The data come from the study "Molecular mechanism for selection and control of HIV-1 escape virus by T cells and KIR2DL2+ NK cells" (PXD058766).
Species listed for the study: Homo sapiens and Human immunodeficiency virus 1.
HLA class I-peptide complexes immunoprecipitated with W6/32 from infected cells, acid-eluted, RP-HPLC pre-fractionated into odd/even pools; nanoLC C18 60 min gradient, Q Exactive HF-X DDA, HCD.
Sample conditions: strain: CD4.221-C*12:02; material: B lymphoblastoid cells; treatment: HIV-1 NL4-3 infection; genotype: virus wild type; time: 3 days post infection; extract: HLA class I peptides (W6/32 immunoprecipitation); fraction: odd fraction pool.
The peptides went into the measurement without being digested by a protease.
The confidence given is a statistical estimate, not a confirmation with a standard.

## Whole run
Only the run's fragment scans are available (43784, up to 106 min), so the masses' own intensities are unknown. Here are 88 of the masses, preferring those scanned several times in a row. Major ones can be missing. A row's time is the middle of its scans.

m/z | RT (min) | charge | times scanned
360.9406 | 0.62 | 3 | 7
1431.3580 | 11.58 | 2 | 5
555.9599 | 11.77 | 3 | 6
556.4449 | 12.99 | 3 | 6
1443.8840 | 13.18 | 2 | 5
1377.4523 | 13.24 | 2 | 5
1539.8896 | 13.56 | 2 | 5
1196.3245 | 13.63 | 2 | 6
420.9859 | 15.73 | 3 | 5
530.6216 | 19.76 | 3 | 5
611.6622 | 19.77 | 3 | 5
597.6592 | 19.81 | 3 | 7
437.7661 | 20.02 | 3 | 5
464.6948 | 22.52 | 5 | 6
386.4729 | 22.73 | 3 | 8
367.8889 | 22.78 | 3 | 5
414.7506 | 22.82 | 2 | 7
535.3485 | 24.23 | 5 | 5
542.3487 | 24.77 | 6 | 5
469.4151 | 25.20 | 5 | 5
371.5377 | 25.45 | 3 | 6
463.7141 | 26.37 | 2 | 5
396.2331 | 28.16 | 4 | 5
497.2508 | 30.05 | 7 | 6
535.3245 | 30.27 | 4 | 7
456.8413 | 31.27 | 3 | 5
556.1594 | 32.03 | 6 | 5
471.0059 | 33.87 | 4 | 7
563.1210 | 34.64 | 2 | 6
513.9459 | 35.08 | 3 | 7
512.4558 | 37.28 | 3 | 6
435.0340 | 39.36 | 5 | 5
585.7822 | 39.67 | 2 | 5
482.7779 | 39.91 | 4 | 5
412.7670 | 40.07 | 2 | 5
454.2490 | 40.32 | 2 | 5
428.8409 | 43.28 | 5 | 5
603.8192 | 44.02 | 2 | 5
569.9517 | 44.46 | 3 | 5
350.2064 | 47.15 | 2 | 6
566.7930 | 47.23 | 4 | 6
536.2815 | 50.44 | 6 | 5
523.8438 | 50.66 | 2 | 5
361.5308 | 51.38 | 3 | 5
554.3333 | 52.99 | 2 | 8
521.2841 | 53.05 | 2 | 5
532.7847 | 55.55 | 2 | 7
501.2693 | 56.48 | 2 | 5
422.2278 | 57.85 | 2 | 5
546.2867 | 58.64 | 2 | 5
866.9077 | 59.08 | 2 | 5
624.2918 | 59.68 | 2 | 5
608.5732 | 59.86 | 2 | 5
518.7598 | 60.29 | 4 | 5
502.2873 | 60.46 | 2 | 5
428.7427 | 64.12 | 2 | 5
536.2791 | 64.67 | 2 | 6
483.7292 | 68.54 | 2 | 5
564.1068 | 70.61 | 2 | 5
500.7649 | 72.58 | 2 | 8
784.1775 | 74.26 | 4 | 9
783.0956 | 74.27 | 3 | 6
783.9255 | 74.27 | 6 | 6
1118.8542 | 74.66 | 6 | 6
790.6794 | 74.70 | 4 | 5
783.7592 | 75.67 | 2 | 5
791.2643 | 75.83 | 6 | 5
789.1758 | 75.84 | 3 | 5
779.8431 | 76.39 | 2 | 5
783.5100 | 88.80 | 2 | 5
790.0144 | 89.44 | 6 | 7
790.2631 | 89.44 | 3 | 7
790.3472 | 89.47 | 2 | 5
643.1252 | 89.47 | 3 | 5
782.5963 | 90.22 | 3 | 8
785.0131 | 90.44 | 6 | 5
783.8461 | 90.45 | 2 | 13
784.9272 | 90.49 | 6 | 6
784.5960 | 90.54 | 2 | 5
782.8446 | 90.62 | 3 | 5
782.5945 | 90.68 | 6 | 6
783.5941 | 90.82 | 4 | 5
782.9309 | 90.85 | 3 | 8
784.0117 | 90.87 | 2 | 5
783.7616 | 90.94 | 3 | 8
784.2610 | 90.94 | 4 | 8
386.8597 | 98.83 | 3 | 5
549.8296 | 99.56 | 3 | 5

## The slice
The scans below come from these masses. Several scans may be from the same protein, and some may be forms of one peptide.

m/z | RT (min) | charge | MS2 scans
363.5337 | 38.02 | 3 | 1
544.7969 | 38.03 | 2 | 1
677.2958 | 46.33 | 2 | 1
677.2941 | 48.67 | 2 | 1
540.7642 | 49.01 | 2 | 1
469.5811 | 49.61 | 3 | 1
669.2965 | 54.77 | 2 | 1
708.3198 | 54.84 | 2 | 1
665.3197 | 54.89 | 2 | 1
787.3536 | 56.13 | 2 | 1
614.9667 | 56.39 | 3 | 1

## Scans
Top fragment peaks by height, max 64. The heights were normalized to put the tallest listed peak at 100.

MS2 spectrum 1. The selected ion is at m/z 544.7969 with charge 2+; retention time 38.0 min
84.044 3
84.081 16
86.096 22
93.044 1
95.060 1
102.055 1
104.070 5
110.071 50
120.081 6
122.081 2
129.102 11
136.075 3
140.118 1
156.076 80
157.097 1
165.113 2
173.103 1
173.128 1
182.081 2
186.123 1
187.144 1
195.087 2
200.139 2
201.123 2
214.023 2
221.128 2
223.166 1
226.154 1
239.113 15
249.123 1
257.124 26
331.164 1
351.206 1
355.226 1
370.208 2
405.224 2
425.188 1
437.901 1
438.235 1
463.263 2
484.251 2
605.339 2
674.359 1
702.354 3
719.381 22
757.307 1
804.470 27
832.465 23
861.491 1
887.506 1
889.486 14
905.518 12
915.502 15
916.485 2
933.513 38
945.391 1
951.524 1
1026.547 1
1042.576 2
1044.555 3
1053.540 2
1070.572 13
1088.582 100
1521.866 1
Peak labels: 86.096: immonium L/I, 110.071: immonium H, 120.081: immonium F, 156.076: y1, 173.128: internal-SI-CO, 201.123: internal-SI, 221.128: a2, 239.113: y2-H2O, 249.123: b2, 257.124: y2, 370.208: y3, 405.224: b3, 484.251: y4, 605.339: b5, 702.354: b6-NH3, 719.381: b6, 804.470: a7, 832.465: b7, 905.518: a8, 915.502: b8-H2O, 916.485: b8-NH3, 933.513: b8, 1088.582: p
Putative peptide: FTRSINITH - 99%
Source protein: Exonuclease 1 (EXO1, Q9UQ84)

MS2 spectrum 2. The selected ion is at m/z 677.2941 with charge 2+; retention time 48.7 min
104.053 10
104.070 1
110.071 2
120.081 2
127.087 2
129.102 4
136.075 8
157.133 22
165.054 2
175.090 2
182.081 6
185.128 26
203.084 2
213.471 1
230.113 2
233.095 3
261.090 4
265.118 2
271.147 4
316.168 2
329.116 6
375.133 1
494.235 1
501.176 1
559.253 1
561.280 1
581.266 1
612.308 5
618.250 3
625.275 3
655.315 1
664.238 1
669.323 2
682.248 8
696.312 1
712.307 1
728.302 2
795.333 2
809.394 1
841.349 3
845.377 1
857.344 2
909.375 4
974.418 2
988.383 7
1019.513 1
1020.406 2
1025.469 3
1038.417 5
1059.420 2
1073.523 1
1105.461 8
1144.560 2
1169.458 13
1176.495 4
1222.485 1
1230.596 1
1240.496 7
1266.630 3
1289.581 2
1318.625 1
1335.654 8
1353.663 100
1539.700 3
Peak labels: 104.053: immonium M, 110.071: immonium H, 136.075: immonium Y, 157.133: a2, 182.081: y1, 185.128: b2, 265.118: y2-CH4SO, 316.168: b3, 329.116: y2, 375.133: internal-MEN, 494.235: internal-ENIH, 501.176: internal-HSEM[Oxidation], 559.253: b5, 618.250: y5-CH4SO, 655.315: b6-NH3, 664.238: y5-H2O, 682.248: y5, 795.333: y6, 809.394: b7, 845.377: y7-CH4SO, 909.375: y7, 974.418: y8-CH4SO, 1020.406: y8-H2O, 1025.469: b9, 1038.417: y8, 1105.461: y9-CH4SO, 1169.458: y9, 1176.495: y10-CH4SO, 1222.485: y10-H2O, 1240.496: y10
Putative peptide: IAMENIHSEM[Oxidation]Y - 99%
Source protein: Ribonucleoside-diphosphate reductase subunit M2 (RRM2, P31350)

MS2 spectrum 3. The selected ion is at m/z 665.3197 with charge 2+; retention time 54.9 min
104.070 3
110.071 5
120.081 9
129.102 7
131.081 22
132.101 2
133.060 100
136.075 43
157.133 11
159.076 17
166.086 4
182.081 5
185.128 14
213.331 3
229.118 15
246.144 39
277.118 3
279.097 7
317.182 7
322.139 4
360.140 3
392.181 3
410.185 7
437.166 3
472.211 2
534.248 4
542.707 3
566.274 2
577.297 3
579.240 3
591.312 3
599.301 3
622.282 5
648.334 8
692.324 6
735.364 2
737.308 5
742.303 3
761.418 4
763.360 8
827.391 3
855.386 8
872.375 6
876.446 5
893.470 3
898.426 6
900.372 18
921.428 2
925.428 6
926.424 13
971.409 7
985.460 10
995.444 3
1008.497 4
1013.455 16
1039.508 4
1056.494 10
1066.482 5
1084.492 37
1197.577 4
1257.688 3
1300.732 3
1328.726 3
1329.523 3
Peak labels: 131.081: a2, 133.060: y1, 136.075: immonium Y, 157.133: internal-IA-CO, 159.076: b2, 185.128: internal-IA, 229.118: y2-NH3, 246.144: y2, 279.097: internal-YD, 317.182: y3, 322.139: b3, 392.181: internal-DYI, 437.166: b4, 622.282: b6, 737.308: b7, 872.375: a8, 876.446: y8-NH3, 893.470: y8, 900.372: b8, 985.460: a9, 995.444: b9-H2O, 1008.497: y9, 1013.455: b9, 1056.494: a10, 1066.482: b10-H2O, 1084.492: b10, 1197.577: b11
Putative peptide: SAYDGKDYIALN - 99%
Source protein: HLA class I histocompatibility antigen, C alpha chain (HLA-C, P10321)

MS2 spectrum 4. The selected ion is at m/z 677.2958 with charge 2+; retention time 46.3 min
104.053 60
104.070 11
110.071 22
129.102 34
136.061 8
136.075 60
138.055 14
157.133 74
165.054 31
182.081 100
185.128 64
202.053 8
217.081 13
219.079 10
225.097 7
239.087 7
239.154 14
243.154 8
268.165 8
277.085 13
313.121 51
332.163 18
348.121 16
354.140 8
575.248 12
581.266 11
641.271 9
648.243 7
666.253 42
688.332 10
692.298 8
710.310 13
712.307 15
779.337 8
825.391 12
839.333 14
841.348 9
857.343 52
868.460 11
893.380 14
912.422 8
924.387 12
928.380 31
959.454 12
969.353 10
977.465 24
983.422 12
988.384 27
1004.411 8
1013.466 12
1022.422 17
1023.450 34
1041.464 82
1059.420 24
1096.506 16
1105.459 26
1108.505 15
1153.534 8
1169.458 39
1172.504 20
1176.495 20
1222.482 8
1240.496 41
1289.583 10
The same precursor as scan 2, but 2 min earlier. A modification may sit on another residue here, which would move the fragments between the two sites. Recurring here: scan 2's b2, y1, y9 and y10.
Peak labels: 104.053: immonium M, 110.071: immonium H, 136.075: immonium Y, 157.133: a2, 182.081: y1, 185.128: b2, 217.081: internal-SE, 219.079: internal-AM[Oxidation], 225.097: internal-HS, 268.165: b3-CH4SO, 277.085: internal-M[Oxidation]E, 313.121: y2, 332.163: b3, 348.121: internal-AM[Oxidation]E, 354.140: internal-HSE, 575.248: b5, 648.243: y5-H2O, 666.253: y5, 688.332: b6, 779.337: y6, 825.391: b7, 893.380: y7, 912.422: b8, 977.465: b9-CH4SO, 1004.411: y8-H2O, 1013.466: a9, 1022.422: y8, 1023.450: b9-H2O, 1041.464: b9, 1105.459: y9-CH4SO, 1108.505: b10-CH4SO, 1169.458: y9, 1172.504: b10, 1176.495: y10-CH4SO, 1222.482: y10-H2O, 1240.496: y10
Putative peptide: IAM[Oxidation]ENIHSEMY - 99%
Source protein: Ribonucleoside-diphosphate reductase subunit M2 (RRM2, P31350)

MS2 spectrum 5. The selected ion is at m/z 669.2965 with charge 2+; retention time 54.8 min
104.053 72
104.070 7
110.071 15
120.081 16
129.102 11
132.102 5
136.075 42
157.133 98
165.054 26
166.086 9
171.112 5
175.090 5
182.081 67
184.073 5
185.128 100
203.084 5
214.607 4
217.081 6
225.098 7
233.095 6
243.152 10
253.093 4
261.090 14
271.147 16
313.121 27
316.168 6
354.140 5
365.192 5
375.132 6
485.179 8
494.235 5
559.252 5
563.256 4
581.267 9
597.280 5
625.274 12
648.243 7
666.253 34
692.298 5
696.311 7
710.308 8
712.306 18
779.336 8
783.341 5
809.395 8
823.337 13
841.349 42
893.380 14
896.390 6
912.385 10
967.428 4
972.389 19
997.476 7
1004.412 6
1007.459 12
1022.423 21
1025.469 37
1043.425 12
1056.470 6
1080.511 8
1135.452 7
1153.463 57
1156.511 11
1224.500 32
Against scan 2, this peptide measures about 16.00 Da lighter. Shared peaks include that scan's b2, b3, b5, b7, b9 and y1. Shifted by that mass: that scan's y2 to 313.121, y5 to 666.253, y6 to 779.336, y7 to 893.380, y8 to 1022.423.
Peak labels: 104.053: immonium M, 110.071: immonium H, 136.075: immonium Y, 157.133: a2, 175.090: internal-AM-CO, 182.081: y1, 185.128: b2, 203.084: internal-AM, 217.081: internal-SE, 225.098: internal-HS, 233.095: internal-ME-CO, 261.090: internal-ME, 313.121: y2, 316.168: b3, 354.140: internal-HSE, 365.192: internal-NIH, 375.132: internal-MEN, 485.179: internal-HSEM, 494.235: internal-ENIH, 559.252: b5, 648.243: y5-H2O, 666.253: y5, 779.336: y6, 809.395: b7, 893.380: y7, 997.476: a9, 1004.412: y8-H2O, 1007.459: b9-H2O, 1022.423: y8, 1025.469: b9, 1135.452: y9-H2O, 1153.463: y9, 1156.511: b10, 1224.500: y10
Putative peptide: IAMENIHSEMY - 99%
Source protein: Ribonucleoside-diphosphate reductase subunit M2 (RRM2, P31350)

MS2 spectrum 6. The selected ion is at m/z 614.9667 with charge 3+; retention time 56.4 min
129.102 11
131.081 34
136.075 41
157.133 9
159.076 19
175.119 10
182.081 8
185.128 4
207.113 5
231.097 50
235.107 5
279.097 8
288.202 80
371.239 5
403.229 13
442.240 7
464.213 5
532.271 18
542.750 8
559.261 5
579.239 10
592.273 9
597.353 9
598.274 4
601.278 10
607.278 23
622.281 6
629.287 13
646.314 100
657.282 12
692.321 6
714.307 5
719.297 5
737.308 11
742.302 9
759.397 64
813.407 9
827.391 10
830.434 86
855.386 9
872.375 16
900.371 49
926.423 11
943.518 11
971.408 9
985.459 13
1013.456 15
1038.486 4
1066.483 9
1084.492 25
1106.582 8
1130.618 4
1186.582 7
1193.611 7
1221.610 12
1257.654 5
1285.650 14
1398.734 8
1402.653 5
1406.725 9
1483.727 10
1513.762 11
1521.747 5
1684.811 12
Against scan 3, this peptide measures about 513.25 Da heavier. Shared peaks include scan 3's b2, b6, b7, b8, b9 and b10. Shifted by that mass: that scan's y1 to 646.314 (y5 here), y2 to 759.397 (y6 here), y3 to 830.434 (y7 here), y8 to 1406.725 (y12 here), y9 to 1521.747 (y13 here).
Peak labels: 131.081: a2, 136.075: immonium Y, 157.133: internal-IA-CO, 159.076: b2, 175.119: y1, 185.128: internal-IA, 207.113: internal-AY-CO, 235.107: internal-AY, 279.097: internal-YD, 288.202: y2, 403.229: y3, 464.213: internal-YDGK, 532.271: y4, 542.750: b10++, 622.281: b6, 629.287: y5-NH3, 646.314: y5, 719.297: b7-H2O, 737.308: b7, 759.397: y6, 813.407: y7-NH3, 830.434: y7, 872.375: a8, 900.371: b8, 943.518: y8, 985.459: a9, 1013.456: b9, 1066.483: b10-H2O, 1084.492: b10, 1106.582: y9, 1221.610: y10, 1406.725: y12, 1521.747: y13, 1684.811: y14
Putative peptide: SAYDGKDYIALNEDLR - 99%
Source protein: HLA class I histocompatibility antigen, C alpha chain (HLA-C, P10321)

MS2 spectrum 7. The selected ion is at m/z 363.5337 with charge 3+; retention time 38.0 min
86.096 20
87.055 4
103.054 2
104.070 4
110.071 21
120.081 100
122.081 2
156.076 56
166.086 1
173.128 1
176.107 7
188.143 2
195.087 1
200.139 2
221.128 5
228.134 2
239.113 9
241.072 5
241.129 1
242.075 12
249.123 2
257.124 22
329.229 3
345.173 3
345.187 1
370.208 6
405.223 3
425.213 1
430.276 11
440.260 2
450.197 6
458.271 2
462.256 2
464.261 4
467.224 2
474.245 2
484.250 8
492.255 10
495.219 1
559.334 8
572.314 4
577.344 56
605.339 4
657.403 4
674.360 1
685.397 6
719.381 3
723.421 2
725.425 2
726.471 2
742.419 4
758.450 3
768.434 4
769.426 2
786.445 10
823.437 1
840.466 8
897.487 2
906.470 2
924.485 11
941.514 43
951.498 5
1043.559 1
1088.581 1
Same neutral mass as scan 1, in a different charge state and at about the same time. Shared peaks include scan 1's b2, b3, b5, b6, y1, y2, y3 and y4.
Peak labels: 86.096: immonium L/I, 87.055: immonium N, 110.071: immonium H, 120.081: immonium F, 156.076: y1, 200.139: internal-IN-CO, 221.128: a2, 228.134: internal-IN, 239.113: y2-H2O, 249.123: b2, 257.124: y2, 345.187: internal-TRS, 370.208: y3, 405.223: b3, 458.271: internal-TRSI, 462.256: y8-H2O++, 464.261: a4, 467.224: y4-NH3, 474.245: b4-H2O, 484.250: y4, 492.255: b4, 577.344: a5, 605.339: b5, 719.381: b6, 823.437: y7-NH3, 840.466: y7, 924.485: y8-NH3, 941.514: y8, 1088.581: p
Putative peptide: FTRSINITH - 99%
Source protein: Exonuclease 1 (EXO1, Q9UQ84)

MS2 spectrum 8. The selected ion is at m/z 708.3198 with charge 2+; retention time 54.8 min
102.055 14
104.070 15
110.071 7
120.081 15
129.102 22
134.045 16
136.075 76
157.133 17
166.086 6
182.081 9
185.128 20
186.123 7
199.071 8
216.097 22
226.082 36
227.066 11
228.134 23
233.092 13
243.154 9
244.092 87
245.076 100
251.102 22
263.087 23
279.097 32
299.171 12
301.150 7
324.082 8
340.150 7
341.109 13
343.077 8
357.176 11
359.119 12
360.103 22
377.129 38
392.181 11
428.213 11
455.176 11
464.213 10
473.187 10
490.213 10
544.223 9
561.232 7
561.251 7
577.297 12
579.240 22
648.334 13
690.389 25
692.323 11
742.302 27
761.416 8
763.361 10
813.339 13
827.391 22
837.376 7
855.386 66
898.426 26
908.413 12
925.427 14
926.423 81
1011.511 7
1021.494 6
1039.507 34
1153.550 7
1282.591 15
Peak labels: 102.055: immonium E, 134.045: y1, 136.075: immonium Y, 157.133: internal-IA-CO, 185.128: internal-IA, 186.123: internal-GK, 216.097: internal-NE-CO, 226.082: internal-NE-H2O, 228.134: internal-LN, 244.092: internal-NE, 245.076: y2-H2O, 251.102: a2, 263.087: y2, 279.097: b2, 299.171: internal-ALN, 301.150: internal-DGK, 357.176: internal-LNE, 359.119: y3-H2O, 360.103: y3-NH3, 377.129: y3, 392.181: internal-DYI, 428.213: internal-ALNE, 464.213: b4, 473.187: y4-NH3, 490.213: y4, 544.223: y5-NH3, 561.232: b5-H2O, 561.251: y5, 579.240: b5, 742.302: b6, 827.391: a7, 837.376: b7-H2O, 855.386: b7, 898.426: a8, 908.413: b8-H2O, 926.423: b8, 1011.511: a9, 1021.494: b9-H2O, 1039.507: b9, 1153.550: b10, 1282.591: b11
Putative peptide: YDGKDYIALNED - 50%; YDGKDYLALNED - 50%
Leucine and isoleucine cannot be told apart here.
Source protein: HLA class I histocompatibility antigen, C alpha chain (HLA-C, P10321) (or a close relative)

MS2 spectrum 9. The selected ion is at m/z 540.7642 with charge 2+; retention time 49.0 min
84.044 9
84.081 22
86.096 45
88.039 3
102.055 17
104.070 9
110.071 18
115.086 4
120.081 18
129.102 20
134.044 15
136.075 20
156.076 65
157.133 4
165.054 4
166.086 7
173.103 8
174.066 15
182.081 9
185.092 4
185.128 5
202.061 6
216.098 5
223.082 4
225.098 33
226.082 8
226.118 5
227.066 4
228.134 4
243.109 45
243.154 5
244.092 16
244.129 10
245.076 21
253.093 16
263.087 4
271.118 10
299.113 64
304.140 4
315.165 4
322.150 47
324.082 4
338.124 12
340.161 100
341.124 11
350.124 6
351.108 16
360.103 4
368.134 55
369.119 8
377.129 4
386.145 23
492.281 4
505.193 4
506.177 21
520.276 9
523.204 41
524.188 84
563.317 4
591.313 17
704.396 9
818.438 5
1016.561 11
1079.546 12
Peak labels: 84.044: immonium E-H2O, 84.081: immonium K-NH3, 86.096: immonium L/I, 88.039: immonium D, 102.055: immonium E, 134.044: y1, 136.075: immonium Y, 226.118: b2-H2O, 244.129: b2, 245.076: y2-H2O, 263.087: y2, 360.103: y3-NH3, 377.129: y3, 492.281: a4, 520.276: b4, 563.317: a5, 591.313: b5, 704.396: b6, 818.438: b7
Putative peptide: KDYIALNED - 50%; KDYLALNED - 50%
Leucine and isoleucine cannot be told apart here.
Source protein: HLA class I histocompatibility antigen, C alpha chain (HLA-C, P10321) (or a close relative)

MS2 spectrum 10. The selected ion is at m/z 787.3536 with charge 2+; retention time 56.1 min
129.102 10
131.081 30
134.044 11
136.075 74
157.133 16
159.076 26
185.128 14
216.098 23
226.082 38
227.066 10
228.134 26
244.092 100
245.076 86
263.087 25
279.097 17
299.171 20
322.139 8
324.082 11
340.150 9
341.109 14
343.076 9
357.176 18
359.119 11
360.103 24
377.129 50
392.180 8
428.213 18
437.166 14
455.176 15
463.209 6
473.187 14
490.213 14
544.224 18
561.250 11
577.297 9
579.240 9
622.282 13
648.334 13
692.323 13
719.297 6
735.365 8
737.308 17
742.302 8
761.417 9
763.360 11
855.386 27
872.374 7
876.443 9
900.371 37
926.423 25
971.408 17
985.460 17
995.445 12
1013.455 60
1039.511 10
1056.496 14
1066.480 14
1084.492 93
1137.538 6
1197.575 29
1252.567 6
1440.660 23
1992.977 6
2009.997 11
Compared with scan 3, this peptide measures about 244.07 Da heavier. Shared peaks include scan 3's b3, b4, b6, b7, b8, b9, b10 and b11. Shifted by that mass: that scan's y1 to 377.129 (y3 here), y2 to 490.213 (y4 here), y3 to 561.250 (y5 here), y8 to 1137.538 (y10 here), y9 to 1252.567 (y11 here).
Peak labels: 131.081: a2, 134.044: y1, 136.075: immonium Y, 157.133: internal-IA-CO, 159.076: b2, 185.128: internal-IA, 216.098: internal-NE-CO, 226.082: internal-NE-H2O, 228.134: internal-LN, 244.092: internal-NE, 245.076: y2-H2O, 263.087: y2, 279.097: internal-YD, 299.171: internal-ALN, 322.139: b3, 357.176: internal-LNE, 359.119: y3-H2O, 360.103: y3-NH3, 377.129: y3, 392.180: internal-DYI, 428.213: internal-ALNE, 437.166: b4, 473.187: y4-NH3, 490.213: y4, 544.224: y5-NH3, 561.250: y5, 622.282: b6, 719.297: b7-H2O, 737.308: b7, 872.374: a8, 900.371: b8, 985.460: a9, 995.445: b9-H2O, 1013.455: b9, 1056.496: a10, 1066.480: b10-H2O, 1084.492: b10, 1137.538: y10, 1197.575: b11, 1252.567: y11, 1440.660: b13
Putative peptide: SAYDGKDYIALNED - 99%
Source protein: HLA class I histocompatibility antigen, C alpha chain (HLA-C, P10321)

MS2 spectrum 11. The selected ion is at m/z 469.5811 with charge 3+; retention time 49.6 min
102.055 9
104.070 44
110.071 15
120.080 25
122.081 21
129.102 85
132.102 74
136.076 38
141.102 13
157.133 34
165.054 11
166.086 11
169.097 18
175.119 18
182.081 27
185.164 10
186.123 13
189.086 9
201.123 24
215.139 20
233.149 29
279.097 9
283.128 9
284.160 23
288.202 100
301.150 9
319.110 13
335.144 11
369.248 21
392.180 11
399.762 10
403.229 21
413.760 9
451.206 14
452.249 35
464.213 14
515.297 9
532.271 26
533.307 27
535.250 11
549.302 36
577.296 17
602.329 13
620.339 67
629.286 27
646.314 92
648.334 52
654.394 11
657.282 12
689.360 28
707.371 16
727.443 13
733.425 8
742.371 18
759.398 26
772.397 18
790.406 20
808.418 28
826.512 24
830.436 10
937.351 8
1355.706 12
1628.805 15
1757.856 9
Peak labels: 102.055: immonium E, 136.076: immonium Y, 169.097: b2-NH3, 175.119: y1, 186.123: b2, 288.202: y2, 301.150: b3, 392.180: internal-DYI, 403.229: y3, 464.213: b4, 532.271: y4, 549.302: a5, 577.296: b5, 620.339: a6, 629.286: y5-NH3, 646.314: y5, 648.334: b6, 742.371: y6-NH3, 759.398: y6, 830.436: y7
Putative peptide: GKDYIALNEDLR - 50%; GKDYLALNEDLR - 50%
Leucine and isoleucine cannot be told apart here.
Source protein: HLA class I histocompatibility antigen, C alpha chain (HLA-C, P10321) (or a close relative)

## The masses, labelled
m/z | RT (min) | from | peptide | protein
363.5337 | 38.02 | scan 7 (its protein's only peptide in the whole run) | FTRSINITH | EXO1 (rests on one peptide)
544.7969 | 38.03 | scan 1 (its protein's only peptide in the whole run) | FTRSINITH | EXO1 (rests on one peptide)
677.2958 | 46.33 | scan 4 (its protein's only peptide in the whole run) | IAM[Oxidation]ENIHSEMY | RRM2 (rests on one peptide)
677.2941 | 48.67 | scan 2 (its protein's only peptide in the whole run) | IAMENIHSEM[Oxidation]Y | RRM2 (rests on one peptide)
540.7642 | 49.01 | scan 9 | KDYIALNED (I or L uncertain) | HLA-C (or a close relative)
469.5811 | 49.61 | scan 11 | GKDYIALNEDLR (I or L uncertain) | HLA-C (or a close relative)
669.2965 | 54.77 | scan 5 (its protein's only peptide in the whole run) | IAMENIHSEMY | RRM2 (rests on one peptide)
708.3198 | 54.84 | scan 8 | YDGKDYIALNED (I or L uncertain) | HLA-C (or a close relative)
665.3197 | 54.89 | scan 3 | SAYDGKDYIALN | HLA-C
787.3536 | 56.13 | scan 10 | SAYDGKDYIALNED | HLA-C
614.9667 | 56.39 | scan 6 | SAYDGKDYIALNEDLR | HLA-C

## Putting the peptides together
- Scans 3, 6, 8, 9, 10 and 11: 6 peptides of HLA class I histocompatibility antigen, C alpha chain (HLA-C, P10321). These scans cover residues 140-155 of its 366 residues. 3 of the peptides could also come from a close relative.